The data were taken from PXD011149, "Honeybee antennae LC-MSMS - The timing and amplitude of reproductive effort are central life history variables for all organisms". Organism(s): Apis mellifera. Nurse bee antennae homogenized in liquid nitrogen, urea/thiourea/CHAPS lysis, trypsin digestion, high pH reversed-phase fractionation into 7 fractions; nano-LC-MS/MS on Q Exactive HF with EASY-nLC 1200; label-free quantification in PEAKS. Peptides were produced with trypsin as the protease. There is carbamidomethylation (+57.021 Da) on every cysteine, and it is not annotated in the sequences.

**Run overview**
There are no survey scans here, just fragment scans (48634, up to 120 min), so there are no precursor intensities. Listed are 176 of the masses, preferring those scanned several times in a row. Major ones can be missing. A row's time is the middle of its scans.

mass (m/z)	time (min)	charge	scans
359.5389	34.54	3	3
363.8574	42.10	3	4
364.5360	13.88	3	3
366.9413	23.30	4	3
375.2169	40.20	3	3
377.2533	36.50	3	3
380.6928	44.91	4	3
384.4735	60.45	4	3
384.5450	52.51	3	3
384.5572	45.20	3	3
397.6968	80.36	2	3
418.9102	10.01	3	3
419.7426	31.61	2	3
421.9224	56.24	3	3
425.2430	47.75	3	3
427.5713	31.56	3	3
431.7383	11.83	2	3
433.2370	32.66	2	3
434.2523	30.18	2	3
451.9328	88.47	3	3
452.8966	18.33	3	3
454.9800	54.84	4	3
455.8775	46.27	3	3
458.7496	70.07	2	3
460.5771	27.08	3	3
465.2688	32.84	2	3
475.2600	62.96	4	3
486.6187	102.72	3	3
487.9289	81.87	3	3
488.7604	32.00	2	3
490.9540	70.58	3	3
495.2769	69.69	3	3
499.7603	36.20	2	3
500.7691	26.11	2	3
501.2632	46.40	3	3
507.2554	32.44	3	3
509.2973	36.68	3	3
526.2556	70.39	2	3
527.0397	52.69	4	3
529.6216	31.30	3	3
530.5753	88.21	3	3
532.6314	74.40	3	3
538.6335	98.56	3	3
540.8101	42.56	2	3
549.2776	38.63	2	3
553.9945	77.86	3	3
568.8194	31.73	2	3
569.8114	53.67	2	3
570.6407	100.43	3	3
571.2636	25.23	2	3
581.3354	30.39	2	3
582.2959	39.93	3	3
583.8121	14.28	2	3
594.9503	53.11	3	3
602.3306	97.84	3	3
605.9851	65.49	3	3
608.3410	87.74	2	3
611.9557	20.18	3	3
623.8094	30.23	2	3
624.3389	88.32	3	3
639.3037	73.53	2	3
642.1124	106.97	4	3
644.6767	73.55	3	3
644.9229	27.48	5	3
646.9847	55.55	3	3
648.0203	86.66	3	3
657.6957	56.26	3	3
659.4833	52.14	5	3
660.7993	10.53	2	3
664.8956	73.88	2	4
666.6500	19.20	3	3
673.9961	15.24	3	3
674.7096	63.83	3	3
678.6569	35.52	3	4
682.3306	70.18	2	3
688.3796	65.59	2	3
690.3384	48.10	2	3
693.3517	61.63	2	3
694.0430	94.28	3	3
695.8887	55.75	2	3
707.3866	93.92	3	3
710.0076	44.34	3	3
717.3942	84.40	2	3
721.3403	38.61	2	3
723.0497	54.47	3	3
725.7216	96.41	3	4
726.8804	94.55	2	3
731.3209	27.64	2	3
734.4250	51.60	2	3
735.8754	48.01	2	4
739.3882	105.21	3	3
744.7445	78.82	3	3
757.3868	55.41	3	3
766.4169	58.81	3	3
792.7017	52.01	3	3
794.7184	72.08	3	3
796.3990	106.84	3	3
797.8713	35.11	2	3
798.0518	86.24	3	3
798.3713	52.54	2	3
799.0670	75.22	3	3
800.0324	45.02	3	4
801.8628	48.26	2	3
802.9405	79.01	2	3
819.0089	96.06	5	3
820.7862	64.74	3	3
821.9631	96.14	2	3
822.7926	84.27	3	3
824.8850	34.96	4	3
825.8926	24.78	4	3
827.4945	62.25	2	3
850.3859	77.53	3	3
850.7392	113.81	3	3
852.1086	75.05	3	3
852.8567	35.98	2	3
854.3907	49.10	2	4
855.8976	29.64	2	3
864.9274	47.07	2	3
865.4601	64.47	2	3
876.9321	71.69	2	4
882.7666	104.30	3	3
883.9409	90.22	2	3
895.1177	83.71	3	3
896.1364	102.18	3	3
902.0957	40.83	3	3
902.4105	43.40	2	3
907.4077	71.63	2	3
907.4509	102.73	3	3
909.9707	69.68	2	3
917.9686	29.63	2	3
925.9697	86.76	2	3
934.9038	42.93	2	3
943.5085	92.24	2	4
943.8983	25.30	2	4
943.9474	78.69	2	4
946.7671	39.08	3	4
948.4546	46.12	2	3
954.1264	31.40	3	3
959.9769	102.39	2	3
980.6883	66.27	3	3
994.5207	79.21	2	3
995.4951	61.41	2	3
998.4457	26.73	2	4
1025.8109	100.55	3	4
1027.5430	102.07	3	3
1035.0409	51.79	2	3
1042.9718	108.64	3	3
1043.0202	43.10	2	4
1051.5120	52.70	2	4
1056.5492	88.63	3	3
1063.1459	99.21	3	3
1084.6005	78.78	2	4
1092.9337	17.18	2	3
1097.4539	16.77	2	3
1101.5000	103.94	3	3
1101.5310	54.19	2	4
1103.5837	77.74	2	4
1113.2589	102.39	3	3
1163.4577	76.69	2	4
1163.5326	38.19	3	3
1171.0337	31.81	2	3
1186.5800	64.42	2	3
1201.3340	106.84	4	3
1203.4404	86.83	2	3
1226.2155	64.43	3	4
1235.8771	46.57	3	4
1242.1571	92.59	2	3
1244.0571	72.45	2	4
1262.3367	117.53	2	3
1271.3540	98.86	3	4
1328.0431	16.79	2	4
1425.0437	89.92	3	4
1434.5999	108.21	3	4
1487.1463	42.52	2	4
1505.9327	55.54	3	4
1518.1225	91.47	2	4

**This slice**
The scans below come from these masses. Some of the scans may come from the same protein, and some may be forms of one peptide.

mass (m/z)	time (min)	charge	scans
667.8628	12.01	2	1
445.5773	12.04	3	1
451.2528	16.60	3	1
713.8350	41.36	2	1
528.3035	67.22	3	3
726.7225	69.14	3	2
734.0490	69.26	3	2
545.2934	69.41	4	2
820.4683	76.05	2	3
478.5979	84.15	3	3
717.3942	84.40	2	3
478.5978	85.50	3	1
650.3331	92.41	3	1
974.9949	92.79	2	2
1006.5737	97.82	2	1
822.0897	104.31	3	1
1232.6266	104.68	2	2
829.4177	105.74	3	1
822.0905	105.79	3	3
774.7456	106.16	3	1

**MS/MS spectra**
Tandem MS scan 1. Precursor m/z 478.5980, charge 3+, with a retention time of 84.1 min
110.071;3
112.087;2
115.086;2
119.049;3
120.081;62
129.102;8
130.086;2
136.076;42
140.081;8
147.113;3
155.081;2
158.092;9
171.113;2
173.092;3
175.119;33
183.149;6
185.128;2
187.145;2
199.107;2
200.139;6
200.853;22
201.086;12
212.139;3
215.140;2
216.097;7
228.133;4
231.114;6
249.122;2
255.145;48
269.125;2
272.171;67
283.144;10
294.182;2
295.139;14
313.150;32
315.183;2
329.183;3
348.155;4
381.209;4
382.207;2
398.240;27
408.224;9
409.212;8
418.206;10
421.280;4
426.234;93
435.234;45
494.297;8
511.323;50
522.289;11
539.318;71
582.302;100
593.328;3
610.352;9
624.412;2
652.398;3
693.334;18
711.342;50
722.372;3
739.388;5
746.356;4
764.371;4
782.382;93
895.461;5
Peak assignments: y1 175.119; y2 272.171; y3 435.234; y4 582.302; y5 711.342; y6 782.382; y7 895.461; b4 426.234; b5 539.318; b6 652.398; y1-NH3 158.092; y2-NH3 255.145; y3-NH3 418.206; y4-NH3 2+ 283.144; y5-H2O 693.334; y6-H2O 764.371; b3-H2O 294.182; b4-H2O 408.224; b4-NH3 409.212; b5-NH3 522.289; a2 183.149; a4 398.240; a5 511.323; internal PT-CO 171.113; internal AE-CO 173.092; internal LA 185.128; internal PT 199.107; internal NI-CO 200.139; internal AE 201.086; internal TN 216.097; internal NI 228.133; internal PTN-H2O 295.139; internal PTN 313.150; internal TNI 329.183; internal AEF 348.155; internal PTNILA 610.352; immonium R-NH3 112.087; immonium F 120.081; immonium Y 136.076
Peptide: IPTNILAEFYPR (0.99)
Protein: Vacuolar proton pump subunit B (551721, A0A7M7RAS0)

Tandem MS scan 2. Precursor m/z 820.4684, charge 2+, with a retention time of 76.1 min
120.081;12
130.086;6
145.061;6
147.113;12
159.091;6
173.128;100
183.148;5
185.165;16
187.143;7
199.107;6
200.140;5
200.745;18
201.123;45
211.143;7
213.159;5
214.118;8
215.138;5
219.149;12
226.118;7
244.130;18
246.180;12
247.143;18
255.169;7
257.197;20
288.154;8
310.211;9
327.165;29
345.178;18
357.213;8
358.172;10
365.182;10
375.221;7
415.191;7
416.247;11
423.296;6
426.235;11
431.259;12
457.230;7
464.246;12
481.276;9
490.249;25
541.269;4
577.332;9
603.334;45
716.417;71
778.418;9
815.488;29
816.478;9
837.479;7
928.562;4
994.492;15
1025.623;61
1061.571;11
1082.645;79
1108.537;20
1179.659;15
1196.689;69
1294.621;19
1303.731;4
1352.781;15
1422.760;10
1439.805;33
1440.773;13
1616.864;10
Peak assignments: y1 147.113; y2 246.180; y3 375.221; y4 490.249; y5 603.334; y6 716.417; y7 815.488; y8 928.562; y9 1025.623; y10 1082.645; y11 1196.689; y13 1352.781; y14 1439.805; b2 201.123; b3 288.154; b4 345.178; y1-NH3 130.086; y3-H2O 357.213; y11-NH3 1179.659; y14-NH3 1422.760; b4-H2O 327.165; b5-H2O 426.235; b6-NH3 541.269; a2 173.128; internal SG 145.061; internal PL-CO 183.148; internal LV-CO 185.165; internal PL 211.143; internal LV 213.159; internal VN 214.118; internal VSG-H2O 226.118; internal VSG 244.130; internal PLV 310.211; internal SGVN 358.172; internal PLVI 423.296; internal LDEV 457.230
Peptide: TVSGVNGPLVILDEVK (0.99)
Protein: Vacuolar proton pump subunit B (551721, A0A7M7RAS0)

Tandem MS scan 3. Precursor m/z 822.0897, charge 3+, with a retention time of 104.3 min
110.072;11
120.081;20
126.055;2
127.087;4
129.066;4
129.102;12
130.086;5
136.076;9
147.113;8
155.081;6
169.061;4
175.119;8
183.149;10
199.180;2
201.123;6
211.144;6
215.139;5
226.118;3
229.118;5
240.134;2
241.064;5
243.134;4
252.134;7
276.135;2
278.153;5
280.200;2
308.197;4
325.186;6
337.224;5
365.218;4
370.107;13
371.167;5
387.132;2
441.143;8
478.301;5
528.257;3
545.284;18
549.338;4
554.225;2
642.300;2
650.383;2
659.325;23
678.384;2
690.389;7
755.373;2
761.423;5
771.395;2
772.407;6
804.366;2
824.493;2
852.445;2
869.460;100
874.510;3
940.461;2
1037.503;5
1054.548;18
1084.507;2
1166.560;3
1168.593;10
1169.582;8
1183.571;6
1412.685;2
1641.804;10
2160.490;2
Peak assignments: y1 175.119; y4 545.284; y5 659.325; y6 772.407; y7 869.460; y9 1054.548; y10 1183.571; b2 155.081; b3 252.134; b4 365.218; b5 478.301; b6 549.338; b7 678.384; b9 940.461; b11 1168.593; y4-NH3 528.257; y5-NH3 642.300; y6-NH3 755.373; y7-NH3 852.445; y9-NH3 1037.503; y10-NH3 1166.560; a2 127.087; a4 337.224; a7 650.383; internal PI-CO 183.149; internal LD-CO 201.123; internal PI 211.144; internal IE-CO 215.139; internal QP 226.118; internal LD 229.118; internal IE 243.134; internal PPI 308.197; internal PIN 325.186; immonium F 120.081
Peptide: GPPILAEDFLDIEGQPINPWSR (0.99)
Protein: Vacuolar proton pump subunit B (551721, A0A7M7RAS0)

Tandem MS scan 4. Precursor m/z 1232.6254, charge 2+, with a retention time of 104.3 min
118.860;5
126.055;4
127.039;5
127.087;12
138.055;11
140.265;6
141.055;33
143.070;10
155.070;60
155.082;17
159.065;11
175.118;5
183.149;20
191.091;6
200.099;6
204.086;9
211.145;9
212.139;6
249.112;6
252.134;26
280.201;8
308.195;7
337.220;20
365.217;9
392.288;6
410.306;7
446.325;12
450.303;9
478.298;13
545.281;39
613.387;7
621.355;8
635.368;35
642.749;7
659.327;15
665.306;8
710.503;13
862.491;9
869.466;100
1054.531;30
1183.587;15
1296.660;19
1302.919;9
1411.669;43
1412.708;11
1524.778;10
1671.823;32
The same neutral mass as scan 3, in a different charge state and at about the same time. Shared peaks include that scan's b4, b5, y1, y4, y5, y7, y9 and y10.
Peak assignments: y1 175.118; y4 545.281; y5 659.327; y7 869.466; y9 1054.531; y10 1183.587; y11 1296.660; y12 1411.669; y13 1524.778; y14 1671.823; b2 155.082; b3 252.134; b4 365.217; b5 478.298; a2 127.087; a4 337.220; a5 450.303; internal PI-CO 183.149; internal PI 211.145; internal PPI 308.195; internal PPILAE 621.355
Peptide: GPPILAEDFLDIEGQPINPWSR (0.99)
Protein: Vacuolar proton pump subunit B (551721, A0A7M7RAS0)

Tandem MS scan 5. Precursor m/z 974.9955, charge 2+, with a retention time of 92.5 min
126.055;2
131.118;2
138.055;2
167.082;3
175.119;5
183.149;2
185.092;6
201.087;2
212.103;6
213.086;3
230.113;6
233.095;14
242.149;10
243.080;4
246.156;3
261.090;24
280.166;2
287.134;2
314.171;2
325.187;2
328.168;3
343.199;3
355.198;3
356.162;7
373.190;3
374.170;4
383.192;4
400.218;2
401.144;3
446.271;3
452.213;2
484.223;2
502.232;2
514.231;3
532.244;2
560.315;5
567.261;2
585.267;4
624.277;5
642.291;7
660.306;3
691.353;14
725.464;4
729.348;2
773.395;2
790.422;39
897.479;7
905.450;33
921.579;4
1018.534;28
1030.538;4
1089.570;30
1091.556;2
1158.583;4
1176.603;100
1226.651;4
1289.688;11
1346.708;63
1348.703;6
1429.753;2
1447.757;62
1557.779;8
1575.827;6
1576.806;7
Peak assignments: y1 175.119; y2 246.156; y4 446.271; y5 560.315; y6 691.353; y7 790.422; y8 905.450; y9 1018.534; y10 1089.570; y11 1176.603; y12 1289.688; y13 1346.708; y14 1447.757; y15 1575.827; b2 261.090; b3 374.170; b4 502.232; b6 660.306; y11-H2O 1158.583; y14-H2O 1429.753; b2-H2O 243.080; b3-H2O 356.162; b4-H2O 484.223; b5-H2O 585.267; b6-H2O 642.291; a2 233.095; internal QT-H2O 212.103; internal QT 230.113; internal IQ 242.149; internal QTG 287.134; internal IQT-H2O 325.187; internal IQT 343.199; internal MIQ 373.190; internal IQTG 400.218
Peptide: EMIQTGISAIDVMNSIAR (0.99)
Protein: Vacuolar proton pump subunit B (551721, A0A7M7RAS0)

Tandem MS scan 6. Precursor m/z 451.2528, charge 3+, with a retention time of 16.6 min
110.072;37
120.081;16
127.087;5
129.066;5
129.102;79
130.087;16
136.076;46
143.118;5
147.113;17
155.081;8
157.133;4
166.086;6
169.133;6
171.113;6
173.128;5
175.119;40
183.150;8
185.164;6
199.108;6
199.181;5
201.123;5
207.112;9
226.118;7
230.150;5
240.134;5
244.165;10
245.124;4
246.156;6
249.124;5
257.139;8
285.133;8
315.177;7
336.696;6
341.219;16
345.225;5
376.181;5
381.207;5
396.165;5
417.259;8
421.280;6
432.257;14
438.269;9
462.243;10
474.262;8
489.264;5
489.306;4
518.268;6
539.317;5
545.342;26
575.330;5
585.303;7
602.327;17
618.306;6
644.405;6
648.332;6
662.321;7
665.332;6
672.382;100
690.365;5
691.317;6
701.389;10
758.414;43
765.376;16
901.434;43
Peak assignments: y1 175.119; y4 432.257; y5 545.342; y6 644.405; y2-NH3 245.124; b6-NH3 691.317; immonium H 110.072
Peptide: QANKEHVLAVSR (0.90)
Protein: Vacuolar proton pump subunit B (551721, A0A7M7RAS0)
Looks chimeric with: HFELGGDK [z=2] - y1 147.113; b2 285.133; y4 376.181; y5 489.264; y6 618.306; y7 765.376

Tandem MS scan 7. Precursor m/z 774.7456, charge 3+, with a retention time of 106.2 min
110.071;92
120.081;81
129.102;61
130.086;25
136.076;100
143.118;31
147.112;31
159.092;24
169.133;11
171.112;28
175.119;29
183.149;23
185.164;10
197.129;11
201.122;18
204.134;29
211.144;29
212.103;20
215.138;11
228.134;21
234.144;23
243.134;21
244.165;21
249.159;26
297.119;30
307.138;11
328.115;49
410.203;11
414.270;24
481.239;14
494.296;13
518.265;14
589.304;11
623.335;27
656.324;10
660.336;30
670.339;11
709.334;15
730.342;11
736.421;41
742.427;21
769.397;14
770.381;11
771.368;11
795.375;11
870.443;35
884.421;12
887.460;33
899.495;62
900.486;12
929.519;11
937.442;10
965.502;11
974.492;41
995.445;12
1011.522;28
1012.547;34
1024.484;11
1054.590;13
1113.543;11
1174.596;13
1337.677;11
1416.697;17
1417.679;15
Peak assignments: y1 147.112; y2 234.144; y4 494.296; y5 623.335; y6 736.421; b2 171.112; b7 656.324; b8 769.397; y1-H2O 129.102; y1-NH3 130.086; a2 143.118; internal PDD 328.115; immonium F 120.081; immonium Y 136.076
Peptide: AVVGEEALTPDDLLYLEFLSK (0.99)
Protein: Vacuolar proton pump subunit B (551721, A0A7M7RAS0)

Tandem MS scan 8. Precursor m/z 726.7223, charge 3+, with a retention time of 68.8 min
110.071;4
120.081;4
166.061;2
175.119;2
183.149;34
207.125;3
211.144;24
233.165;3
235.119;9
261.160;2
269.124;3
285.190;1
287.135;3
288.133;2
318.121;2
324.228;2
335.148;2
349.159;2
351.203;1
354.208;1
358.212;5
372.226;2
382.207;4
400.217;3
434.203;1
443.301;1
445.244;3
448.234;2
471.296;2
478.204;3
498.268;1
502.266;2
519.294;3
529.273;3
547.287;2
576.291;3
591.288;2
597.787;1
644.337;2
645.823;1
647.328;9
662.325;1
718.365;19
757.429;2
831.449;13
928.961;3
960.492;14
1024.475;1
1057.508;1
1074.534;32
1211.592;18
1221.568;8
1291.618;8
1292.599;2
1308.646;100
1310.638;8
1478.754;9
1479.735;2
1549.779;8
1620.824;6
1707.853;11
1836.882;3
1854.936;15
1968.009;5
Peak assignments: y1 175.119; y2 335.148; y3 448.234; y4 576.291; y5 647.328; y6 718.365; y7 831.449; y8 960.492; y9 1074.534; y10 1211.592; y11 1308.646; y13 1478.754; y14 1549.779; y15 1620.824; y16 1707.853; y17 1854.936; y18 1968.009; b2 211.144; b3 324.228; b4 471.296; b8 757.429; y2-NH3 318.121; y9-NH3 1057.508; y10-NH3 2+ 597.787; y11-NH3 1291.618; y11-H2O 2+ 645.823; a2 183.149; a4 443.301; internal PH-CO 207.125; internal IF-CO 233.165; internal PH 235.119; internal IF 261.160; internal SAAG 287.135; internal PHN 349.159; internal PIF 358.212; internal PIFS 445.244; internal PHNE 478.204; internal PHNEI 591.288; internal PHNEIA 662.325; immonium H 110.071; immonium F 120.081
Peptide: IPIFSAAGLPHNEIAAQICR (0.99)
Protein: Vacuolar proton pump subunit B (551721, A0A7M7RAS0)

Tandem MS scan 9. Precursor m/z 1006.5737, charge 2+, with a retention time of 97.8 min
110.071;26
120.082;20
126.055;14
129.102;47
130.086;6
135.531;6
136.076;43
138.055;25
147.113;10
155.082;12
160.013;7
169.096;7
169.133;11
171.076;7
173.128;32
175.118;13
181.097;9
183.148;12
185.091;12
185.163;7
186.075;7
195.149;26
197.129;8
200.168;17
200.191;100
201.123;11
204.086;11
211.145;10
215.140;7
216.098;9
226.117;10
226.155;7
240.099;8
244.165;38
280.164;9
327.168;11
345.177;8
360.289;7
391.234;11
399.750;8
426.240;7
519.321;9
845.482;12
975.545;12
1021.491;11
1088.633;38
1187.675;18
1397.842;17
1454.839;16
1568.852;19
Relative to scan 2, this peptide measures about 372.21 Da heavier. Recurring here: that scan's b2, b4 and y1. Shifted by that mass: scan 2's y5 to 975.545 (y8 here), y6 to 1088.633 (y9 here), y9 to 1397.842 (y12 here), y10 to 1454.839 (y13 here).
Peak assignments: y1 147.113; y2 244.165; y3 391.234; y4 519.321; y8 975.545; y9 1088.633; y12 1397.842; y13 1454.839; b2 201.123; b4 345.177; y1-H2O 129.102; y1-NH3 130.086; y2-H2O 226.155; b4-H2O 327.168; b5-H2O 426.240; a2 173.128; immonium F 120.082
Peptide: TVSGVNGPLVILDEVKFPK (0.99)
Protein: Vacuolar proton pump subunit B (551721, A0A7M7RAS0)

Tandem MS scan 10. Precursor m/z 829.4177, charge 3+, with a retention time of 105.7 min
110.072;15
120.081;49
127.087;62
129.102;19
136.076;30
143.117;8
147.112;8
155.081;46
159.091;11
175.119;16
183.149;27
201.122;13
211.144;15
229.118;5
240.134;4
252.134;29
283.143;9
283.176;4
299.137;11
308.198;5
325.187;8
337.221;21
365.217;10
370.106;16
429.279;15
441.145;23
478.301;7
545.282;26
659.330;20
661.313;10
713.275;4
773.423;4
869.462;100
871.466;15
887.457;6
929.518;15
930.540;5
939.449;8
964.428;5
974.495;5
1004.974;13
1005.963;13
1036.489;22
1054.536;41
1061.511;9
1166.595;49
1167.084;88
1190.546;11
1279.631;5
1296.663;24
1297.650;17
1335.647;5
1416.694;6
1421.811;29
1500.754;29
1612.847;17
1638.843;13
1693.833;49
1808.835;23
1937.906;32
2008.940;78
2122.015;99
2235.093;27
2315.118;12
Compared with scan 3, this peptide measures about 21.98 Da heavier. Shared peaks include that scan's b3, b4, b5, y1, y4, y5, y7 and y9.
Peak assignments: y1 175.119; y4 545.282; y5 659.330; y7 869.462; y9 1054.536; y11 1296.663; y14 1693.833; y15 1808.835; y16 1937.906; y17 2008.940; y17 2+ 1004.974; y18 2122.015; y18 2+ 1061.511; y19 2235.093; y20 2+ 1166.595; b2 155.081; b3 252.134; b4 365.217; b5 478.301; y11-NH3 1279.631; y20-NH3 2315.118; a2 127.087; a4 337.221; internal PI-CO 183.149; internal PI 211.144; internal PPI 308.198; internal PIN 325.187; immonium F 120.081; immonium W 159.091
Peptide: GPPILAEDFLDIEGQPINPWSR plus a sodium ion in place of a proton (+21.982 Da), site not determined (0.90)
Protein: Vacuolar proton pump subunit B (551721, A0A7M7RAS0)

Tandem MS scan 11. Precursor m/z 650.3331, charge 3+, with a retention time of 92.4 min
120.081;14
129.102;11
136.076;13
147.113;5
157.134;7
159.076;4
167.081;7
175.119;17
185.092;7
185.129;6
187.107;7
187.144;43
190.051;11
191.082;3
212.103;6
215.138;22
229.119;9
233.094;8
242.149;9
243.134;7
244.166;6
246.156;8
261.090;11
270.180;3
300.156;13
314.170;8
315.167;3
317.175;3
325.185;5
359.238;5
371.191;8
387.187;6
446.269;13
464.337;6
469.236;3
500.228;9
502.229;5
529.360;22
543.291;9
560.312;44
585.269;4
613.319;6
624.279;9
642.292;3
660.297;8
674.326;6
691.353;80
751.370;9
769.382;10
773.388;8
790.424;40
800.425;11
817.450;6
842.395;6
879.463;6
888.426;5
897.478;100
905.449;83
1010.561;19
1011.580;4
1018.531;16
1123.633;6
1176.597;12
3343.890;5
The same neutral mass as scan 5, at another charge and at about the same time. Recurring here: that scan's y2, y4, y5, y6, y7, y8, y9 and y11.
Peak assignments: y1 175.119; y2 246.156; y3 359.238; y4 446.269; y5 560.312; y6 691.353; y7 790.424; y8 905.449; y9 1018.531; y11 1176.597; b2 261.090; b4 502.229; b6 660.297; b7 773.388; y5-NH3 543.291; y6-NH3 674.326; y8-NH3 888.426; b5-H2O 585.269; b6-H2O 642.292; b8-H2O 842.395; a2 233.094; internal AI-CO 157.134; internal TG 159.076; internal AI 185.129; internal ID 229.119; internal IQ 242.149; internal AID 300.156; internal NSI 315.167; internal SAID 387.187
Peptide: EMIQTGISAIDVMNSIAR (0.99)
Protein: Vacuolar proton pump subunit B (551721, A0A7M7RAS0)

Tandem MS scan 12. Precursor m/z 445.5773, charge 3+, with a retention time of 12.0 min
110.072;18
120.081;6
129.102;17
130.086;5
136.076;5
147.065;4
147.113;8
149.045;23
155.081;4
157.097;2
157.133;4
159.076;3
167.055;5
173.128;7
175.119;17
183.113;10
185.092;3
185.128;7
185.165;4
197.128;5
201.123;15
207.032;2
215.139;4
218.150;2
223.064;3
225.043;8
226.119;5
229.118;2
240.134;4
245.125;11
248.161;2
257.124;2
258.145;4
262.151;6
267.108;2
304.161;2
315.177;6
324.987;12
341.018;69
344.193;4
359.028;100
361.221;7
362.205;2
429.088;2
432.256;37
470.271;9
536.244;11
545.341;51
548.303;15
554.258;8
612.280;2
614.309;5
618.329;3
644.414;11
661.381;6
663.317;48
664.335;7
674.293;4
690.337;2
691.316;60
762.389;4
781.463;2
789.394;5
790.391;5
Against scan 6, this peptide measures about 17.03 Da lighter. Recurring here: scan 6's y1, y4, y5 and y6.
Peak assignments: y1 175.119; y2 262.151; y3 361.221; y4 432.256; y5 545.341; y6 644.414; y7 781.463; b5 554.258; b6 691.316; b7 790.391; y2-NH3 245.125; y3-NH3 344.193; b5-H2O 536.244; b6-NH3 674.293; a2 155.081; a6 663.317; a7 762.389; internal AVS-H2O 240.134; internal AVS 258.145; immonium H 110.072
Peptide: [-17.0265]-QANKEHVLAVSR (0.99)
Protein: Vacuolar proton pump subunit B (551721, A0A7M7RAS0)

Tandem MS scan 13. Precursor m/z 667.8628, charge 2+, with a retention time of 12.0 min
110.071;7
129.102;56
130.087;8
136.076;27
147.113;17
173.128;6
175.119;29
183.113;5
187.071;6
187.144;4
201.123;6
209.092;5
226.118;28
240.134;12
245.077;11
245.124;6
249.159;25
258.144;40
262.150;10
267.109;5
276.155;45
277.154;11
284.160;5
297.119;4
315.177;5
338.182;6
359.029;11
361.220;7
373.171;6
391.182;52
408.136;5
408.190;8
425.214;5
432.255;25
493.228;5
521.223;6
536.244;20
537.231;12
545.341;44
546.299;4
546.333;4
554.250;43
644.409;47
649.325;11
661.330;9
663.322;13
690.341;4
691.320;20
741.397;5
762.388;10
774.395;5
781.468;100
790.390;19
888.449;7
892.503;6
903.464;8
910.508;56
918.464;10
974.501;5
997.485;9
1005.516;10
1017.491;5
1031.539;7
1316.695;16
The same neutral mass as scan 12, in a different charge state and at about the same time. Recurring here: that scan's b7, y1, y2, y3, y4, y5, y6 and y7.
Peak assignments: y1 175.119; y2 262.150; y3 361.220; y4 432.255; y5 545.341; y6 644.409; y7 781.468; y8 910.508; b3 297.119; b4 425.214; b5 554.250; b6 691.320; b7 790.390; b8 903.464; b9 974.501; y2-NH3 245.124; y8-H2O 892.503; b4-NH3 408.190; b5-H2O 536.244; b5-NH3 537.231; a6 663.322; a7 762.388; internal KE-H2O 240.134; internal KE 258.144; internal EH 267.109; immonium H 110.071
Peptide: [-17.0265]-QANKEHVLAVSR (0.99)
Protein: Vacuolar proton pump subunit B (551721, A0A7M7RAS0)

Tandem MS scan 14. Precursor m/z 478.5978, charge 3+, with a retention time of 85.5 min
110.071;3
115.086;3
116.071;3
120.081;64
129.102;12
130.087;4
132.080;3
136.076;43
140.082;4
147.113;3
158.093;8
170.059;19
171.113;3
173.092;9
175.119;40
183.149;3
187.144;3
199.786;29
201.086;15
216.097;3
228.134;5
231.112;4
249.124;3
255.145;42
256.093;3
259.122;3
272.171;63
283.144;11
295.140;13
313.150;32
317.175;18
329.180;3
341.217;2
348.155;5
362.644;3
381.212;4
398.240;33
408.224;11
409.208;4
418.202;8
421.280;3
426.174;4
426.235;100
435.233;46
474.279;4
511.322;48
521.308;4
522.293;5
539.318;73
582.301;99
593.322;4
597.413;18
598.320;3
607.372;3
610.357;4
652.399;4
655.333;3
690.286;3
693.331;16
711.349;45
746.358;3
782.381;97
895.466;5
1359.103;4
Same precursor as scan 1. Shared peaks include that scan's b6, y1, y2, y3, y4, y5, y6 and y7.
Peak assignments: y1 175.119; y2 272.171; y3 435.233; y4 582.301; y5 711.349; y6 782.381; y7 895.466; b4 426.235; b5 539.318; b6 652.399; y1-NH3 158.093; y2-NH3 255.145; y4-NH3 2+ 283.144; y5-H2O 693.331; b4-H2O 408.224; b4-NH3 409.208; b5-H2O 521.308; b5-NH3 522.293; a2 183.149; a4 398.240; a5 511.322; internal AE-CO 173.092; internal AE 201.086; internal TN 216.097; internal NI 228.134; internal PTN-H2O 295.140; internal PTN 313.150; internal TNI 329.180; internal NIL 341.217; internal AEF 348.155; internal PTNILA 610.357; immonium F 120.081; immonium Y 136.076
Peptide: IPTNILAEFYPR (0.99)
Protein: Vacuolar proton pump subunit B (551721, A0A7M7RAS0)

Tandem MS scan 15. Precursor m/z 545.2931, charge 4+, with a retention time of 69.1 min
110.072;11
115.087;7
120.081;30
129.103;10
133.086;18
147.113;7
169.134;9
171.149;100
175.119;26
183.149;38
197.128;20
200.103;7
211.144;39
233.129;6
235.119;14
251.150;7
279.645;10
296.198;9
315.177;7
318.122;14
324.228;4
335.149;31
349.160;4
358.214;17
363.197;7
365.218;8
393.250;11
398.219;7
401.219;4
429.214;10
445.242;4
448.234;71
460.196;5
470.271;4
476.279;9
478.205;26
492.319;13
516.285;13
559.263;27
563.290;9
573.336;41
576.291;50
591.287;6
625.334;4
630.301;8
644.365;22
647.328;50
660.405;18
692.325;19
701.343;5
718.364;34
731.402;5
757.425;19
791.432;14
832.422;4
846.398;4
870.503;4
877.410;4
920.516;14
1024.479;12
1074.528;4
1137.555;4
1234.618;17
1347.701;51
Same neutral mass as scan 8, at another charge and at about the same time. Recurring here: scan 8's b8, y1, y2, y3, y4, y5, y6 and y9.
Peak assignments: y1 175.119; y2 335.149; y3 448.234; y4 576.291; y5 647.328; y6 718.364; y9 1074.528; b2 211.144; b3 324.228; b8 757.425; b9 870.503; b13 1347.701; y2-NH3 318.122; y4-NH3 559.263; y5-NH3 630.301; y6-NH3 701.343; a2 183.149; internal AQ 200.103; internal PH 235.119; internal PHN 349.160; internal PIF 358.214; internal PIFS 445.242; internal PHNE 478.205; internal PIFSA 516.285; internal PHNEI 591.287; immonium H 110.072; immonium F 120.081
Peptide: IPIFSAAGLPHNEIAAQICR (0.99)
Protein: Vacuolar proton pump subunit B (551721, A0A7M7RAS0)

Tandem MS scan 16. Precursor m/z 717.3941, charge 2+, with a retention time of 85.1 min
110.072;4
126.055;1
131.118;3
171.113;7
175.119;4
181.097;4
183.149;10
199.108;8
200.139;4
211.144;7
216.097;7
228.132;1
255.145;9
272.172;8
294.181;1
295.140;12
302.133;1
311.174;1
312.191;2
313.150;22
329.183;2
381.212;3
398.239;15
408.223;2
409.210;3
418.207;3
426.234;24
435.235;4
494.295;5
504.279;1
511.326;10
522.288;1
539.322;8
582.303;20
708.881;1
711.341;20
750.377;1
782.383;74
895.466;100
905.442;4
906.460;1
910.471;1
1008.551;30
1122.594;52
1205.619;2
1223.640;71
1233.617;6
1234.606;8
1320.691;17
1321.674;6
Same neutral mass as scan 1, in a different charge state. Recurring here: scan 1's b5, y1, y2, y3, y4, y5, y6 and y7.
Peak assignments: y1 175.119; y2 272.172; y3 435.235; y4 582.303; y5 711.341; y6 782.383; y7 895.466; y8 1008.551; y9 1122.594; y10 1223.640; y11 1320.691; b2 211.144; b3 312.191; b4 426.234; b5 539.322; y2-NH3 255.145; y3-NH3 418.207; b3-H2O 294.181; b4-H2O 408.223; b4-NH3 409.210; b5-NH3 522.288; a2 183.149; a4 398.239; a5 511.326; precursor-NH3 2+ 708.881; internal PT-CO 171.113; internal PT-H2O 181.097; internal PT 199.108; internal NI-CO 200.139; internal TN 216.097; internal NI 228.132; internal PTN-H2O 295.140; internal PTN 313.150; internal TNI 329.183
Peptide: IPTNILAEFYPR (0.99)
Protein: Vacuolar proton pump subunit B (551721, A0A7M7RAS0)

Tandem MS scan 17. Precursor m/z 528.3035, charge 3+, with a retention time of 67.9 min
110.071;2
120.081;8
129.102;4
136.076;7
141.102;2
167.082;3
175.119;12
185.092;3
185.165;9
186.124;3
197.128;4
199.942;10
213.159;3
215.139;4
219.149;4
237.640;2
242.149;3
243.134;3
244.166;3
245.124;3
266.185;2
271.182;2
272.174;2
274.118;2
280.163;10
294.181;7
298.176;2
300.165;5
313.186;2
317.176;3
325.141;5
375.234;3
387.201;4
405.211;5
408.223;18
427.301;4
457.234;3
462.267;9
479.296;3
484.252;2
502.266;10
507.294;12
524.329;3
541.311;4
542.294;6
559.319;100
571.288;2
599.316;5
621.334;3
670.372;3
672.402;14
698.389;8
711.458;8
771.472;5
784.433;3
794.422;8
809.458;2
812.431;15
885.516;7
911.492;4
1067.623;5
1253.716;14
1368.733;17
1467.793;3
Peak assignments: y1 175.119; y3 375.234; y4 462.267; y5 559.319; y5 2+ 280.163; y6 672.402; y7 771.472; y8 885.516; b2 242.149; b3 405.211; b4 502.266; b5 599.316; b6 698.389; b7 812.431; b8 911.492; y2-NH3 245.124; y5-H2O 541.311; y5-NH3 542.294; b3-H2O 387.201; b4-H2O 484.252; b7-H2O 794.422; a7 784.433; internal PS-H2O 167.082; internal PS 185.092; internal VL-CO 185.165; internal PV 197.128; internal VL 213.159; internal PPV 294.181; internal LPS 298.176; internal VNV 313.186; internal PPVN 408.223; internal PPVNV 507.294; immonium Y 136.076
Peptide: QIYPPVNVLPSLSR (0.99)
Protein: Vacuolar proton pump subunit B (551721, A0A7M7RAS0)

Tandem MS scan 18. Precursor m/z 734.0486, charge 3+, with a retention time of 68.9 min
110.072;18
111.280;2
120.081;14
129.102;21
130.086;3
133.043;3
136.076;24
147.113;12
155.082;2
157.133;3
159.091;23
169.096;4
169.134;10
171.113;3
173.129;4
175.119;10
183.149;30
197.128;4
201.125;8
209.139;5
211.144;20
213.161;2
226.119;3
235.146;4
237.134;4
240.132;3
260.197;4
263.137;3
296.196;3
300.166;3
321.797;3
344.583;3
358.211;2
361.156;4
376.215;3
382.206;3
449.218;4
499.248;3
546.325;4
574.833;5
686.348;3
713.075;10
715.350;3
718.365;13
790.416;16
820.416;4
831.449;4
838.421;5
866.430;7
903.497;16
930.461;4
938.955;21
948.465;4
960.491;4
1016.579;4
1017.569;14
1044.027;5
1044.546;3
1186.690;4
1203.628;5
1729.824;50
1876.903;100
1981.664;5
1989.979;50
Peak assignments: y1 175.119; y6 718.365; y7 831.449; y16 1729.824; y17 1876.903; y17 2+ 938.955; y18 1989.979; y19 2+ 1044.027; b2 211.144; a2 183.149; internal GL 171.113; internal PIF 358.211; immonium H 110.072; immonium F 120.081; immonium C(cam) 133.043
Peptide: IPIFSAAGLPHNEIAAQICR and a sodium ion in place of a proton (+21.982 Da), position not fixed by the fragments (0.40)
Protein: Vacuolar proton pump subunit B (551721, A0A7M7RAS0), if the peptide is right

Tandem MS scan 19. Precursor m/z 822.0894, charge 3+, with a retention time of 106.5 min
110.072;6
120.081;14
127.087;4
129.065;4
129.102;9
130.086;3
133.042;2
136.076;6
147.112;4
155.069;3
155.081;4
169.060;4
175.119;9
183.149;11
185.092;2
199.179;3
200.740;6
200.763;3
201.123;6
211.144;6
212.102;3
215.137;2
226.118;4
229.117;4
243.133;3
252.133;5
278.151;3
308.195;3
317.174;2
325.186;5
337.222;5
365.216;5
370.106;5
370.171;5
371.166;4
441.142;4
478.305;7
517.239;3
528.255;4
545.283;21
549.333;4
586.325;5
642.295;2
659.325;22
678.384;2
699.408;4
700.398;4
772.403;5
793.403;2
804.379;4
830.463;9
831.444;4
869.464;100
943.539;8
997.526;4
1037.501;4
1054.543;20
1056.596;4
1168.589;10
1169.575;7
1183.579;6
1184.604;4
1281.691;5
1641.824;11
Same precursor as scan 3, but 2 min later. Shared peaks include that scan's b11, y1, y4, y5, y6, y7, y9 and y10.
Peak assignments: y1 175.119; y4 545.283; y5 659.325; y6 772.403; y7 869.464; y8 997.526; y9 1054.543; y10 1183.579; b2 155.081; b3 252.133; b4 365.216; b5 478.305; b6 549.333; b7 678.384; b8 793.403; b11 1168.589; b12 1281.691; y4-NH3 528.255; y5-NH3 642.295; y9-NH3 1037.501; a2 127.087; a4 337.222; internal PI-CO 183.149; internal LD-CO 201.123; internal PI 211.144; internal NP 212.102; internal IE-CO 215.137; internal QP 226.118; internal LD 229.117; internal IE 243.133; internal PPI 308.195; internal PIN 325.186; immonium F 120.081
Peptide: GPPILAEDFLDIEGQPINPWSR (0.99)
Protein: Vacuolar proton pump subunit B (551721, A0A7M7RAS0)

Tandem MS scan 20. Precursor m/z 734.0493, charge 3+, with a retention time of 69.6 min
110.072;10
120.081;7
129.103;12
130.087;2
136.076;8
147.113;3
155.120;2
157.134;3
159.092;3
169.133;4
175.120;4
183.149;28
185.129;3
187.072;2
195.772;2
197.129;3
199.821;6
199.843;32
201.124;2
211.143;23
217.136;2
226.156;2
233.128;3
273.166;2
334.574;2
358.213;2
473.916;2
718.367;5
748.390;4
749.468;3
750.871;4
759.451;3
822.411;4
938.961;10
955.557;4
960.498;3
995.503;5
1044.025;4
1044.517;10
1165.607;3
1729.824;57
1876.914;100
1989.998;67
Peak assignments: y1 175.120; y6 718.367; y13 2+ 750.871; y17 1876.914; y17 2+ 938.961; y18 1989.998; y18 2+ 995.503; y19 2+ 1044.025; b2 211.143; a2 183.149; internal IA-CO 157.134; internal IA 185.129; internal PIF 358.213; immonium H 110.072; immonium F 120.081
Peptide: IPIFSAAGLPHNEIAAQICR, carrying a sodium ion in place of a proton (+21.982 Da) at an undetermined site (0.40)
Protein: Vacuolar proton pump subunit B (551721, A0A7M7RAS0), if the peptide is right

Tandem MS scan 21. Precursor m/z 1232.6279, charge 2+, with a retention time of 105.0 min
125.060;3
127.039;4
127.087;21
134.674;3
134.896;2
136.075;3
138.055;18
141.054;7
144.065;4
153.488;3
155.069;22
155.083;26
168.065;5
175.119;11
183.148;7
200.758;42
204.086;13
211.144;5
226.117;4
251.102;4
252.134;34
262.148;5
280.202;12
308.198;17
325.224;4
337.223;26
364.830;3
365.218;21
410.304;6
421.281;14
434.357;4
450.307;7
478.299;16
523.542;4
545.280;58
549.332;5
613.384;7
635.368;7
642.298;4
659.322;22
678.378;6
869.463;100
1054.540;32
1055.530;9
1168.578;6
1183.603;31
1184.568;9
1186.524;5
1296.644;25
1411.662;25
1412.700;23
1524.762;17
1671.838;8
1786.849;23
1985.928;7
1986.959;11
The same precursor as scan 4. The peaks in common include that scan's y5, y7, y9, y10, y11, y12, y13 and y14.
Peak assignments: y1 175.119; y2 262.148; y4 545.280; y5 659.322; y7 869.463; y9 1054.540; y10 1183.603; y11 1296.644; y12 1411.662; y13 1524.762; y14 1671.838; y15 1786.849; y17 1986.959; b2 155.083; b3 252.134; b4 365.218; b5 478.299; b6 549.332; b7 678.378; b11 1168.578; y5-NH3 642.298; a2 127.087; a4 337.223; a5 450.307; internal PI-CO 183.148; internal PI 211.144; internal QP 226.117; internal PPI 308.198; internal PPIL 421.281
Peptide: GPPILAEDFLDIEGQPINPWSR (0.99)
Protein: Vacuolar proton pump subunit B (551721, A0A7M7RAS0)

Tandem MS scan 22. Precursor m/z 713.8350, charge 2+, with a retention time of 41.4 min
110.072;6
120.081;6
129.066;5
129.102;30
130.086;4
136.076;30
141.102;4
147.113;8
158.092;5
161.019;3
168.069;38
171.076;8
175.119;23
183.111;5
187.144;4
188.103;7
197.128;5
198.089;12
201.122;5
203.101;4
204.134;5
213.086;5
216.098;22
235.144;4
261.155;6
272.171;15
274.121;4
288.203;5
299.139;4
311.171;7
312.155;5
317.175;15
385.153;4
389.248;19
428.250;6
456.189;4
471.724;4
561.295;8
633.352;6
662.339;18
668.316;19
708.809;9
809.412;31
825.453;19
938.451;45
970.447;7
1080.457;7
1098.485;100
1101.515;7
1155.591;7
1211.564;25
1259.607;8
Peak assignments: y1 175.119; y2 288.203; y3 389.248; y5 561.295; y6 662.339; y7 809.412; y8 938.451; y9 1098.485; y10 1211.564; b2 216.098; y1-NH3 158.092; y9-H2O 1080.457; b2-H2O 198.089; b3-H2O 311.171; b3-NH3 312.155; a2 188.103; internal LC 274.121; immonium F 120.081
Peptide: NTLCEFTGDTLR (0.99)
Protein: Vacuolar proton pump subunit B (551721, A0A7M7RAS0)

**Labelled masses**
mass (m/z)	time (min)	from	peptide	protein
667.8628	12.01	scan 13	[-17.0265]-QANKEHVLAVSR	Vacuolar proton pump subunit B (A0A7M7RAS0)
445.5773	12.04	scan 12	[-17.0265]-QANKEHVLAVSR	Vacuolar proton pump subunit B (A0A7M7RAS0)
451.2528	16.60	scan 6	QANKEHVLAVSR	Vacuolar proton pump subunit B (A0A7M7RAS0)
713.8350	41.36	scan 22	NTLCEFTGDTLR	Vacuolar proton pump subunit B (A0A7M7RAS0)
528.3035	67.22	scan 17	QIYPPVNVLPSLSR	Vacuolar proton pump subunit B (A0A7M7RAS0)
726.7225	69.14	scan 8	IPIFSAAGLPHNEIAAQICR	Vacuolar proton pump subunit B (A0A7M7RAS0)
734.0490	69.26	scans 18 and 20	IPIFSAAGLPHNEIAAQICR with a sodium ion in place of a proton (+21.982 Da) (unlocalised) (only a guess)	Vacuolar proton pump subunit B (A0A7M7RAS0), if the peptide is right
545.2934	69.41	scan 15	IPIFSAAGLPHNEIAAQICR	Vacuolar proton pump subunit B (A0A7M7RAS0)
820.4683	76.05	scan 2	TVSGVNGPLVILDEVK	Vacuolar proton pump subunit B (A0A7M7RAS0)
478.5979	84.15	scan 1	IPTNILAEFYPR	Vacuolar proton pump subunit B (A0A7M7RAS0)
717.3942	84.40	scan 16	IPTNILAEFYPR	Vacuolar proton pump subunit B (A0A7M7RAS0)
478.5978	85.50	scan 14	IPTNILAEFYPR	Vacuolar proton pump subunit B (A0A7M7RAS0)
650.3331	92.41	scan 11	EMIQTGISAIDVMNSIAR	Vacuolar proton pump subunit B (A0A7M7RAS0)
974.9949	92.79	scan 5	EMIQTGISAIDVMNSIAR	Vacuolar proton pump subunit B (A0A7M7RAS0)
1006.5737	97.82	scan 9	TVSGVNGPLVILDEVKFPK	Vacuolar proton pump subunit B (A0A7M7RAS0)
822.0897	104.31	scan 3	GPPILAEDFLDIEGQPINPWSR	Vacuolar proton pump subunit B (A0A7M7RAS0)
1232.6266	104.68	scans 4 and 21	GPPILAEDFLDIEGQPINPWSR	Vacuolar proton pump subunit B (A0A7M7RAS0)
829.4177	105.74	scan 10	GPPILAEDFLDIEGQPINPWSR + a sodium ion in place of a proton (+21.982 Da) (site open)	Vacuolar proton pump subunit B (A0A7M7RAS0)
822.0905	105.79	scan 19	GPPILAEDFLDIEGQPINPWSR	Vacuolar proton pump subunit B (A0A7M7RAS0)
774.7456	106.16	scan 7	AVVGEEALTPDDLLYLEFLSK	Vacuolar proton pump subunit B (A0A7M7RAS0)

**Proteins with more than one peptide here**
- Scans 1, 2, 3, 4, 5, 6, 7, 8, 9, 10, 11, 12, 13, 14, 15, 16, 17, 19, 21 and 22: 10 peptides of Vacuolar proton pump subunit B (551721, A0A7M7RAS0). These scans cover residues 10-21, 33-51, 93-104, 126-147, 152-169, 173-192, 372-385, 422-442 and 480-491 of its 495 residues. Scans 18 and 20 may belong here too.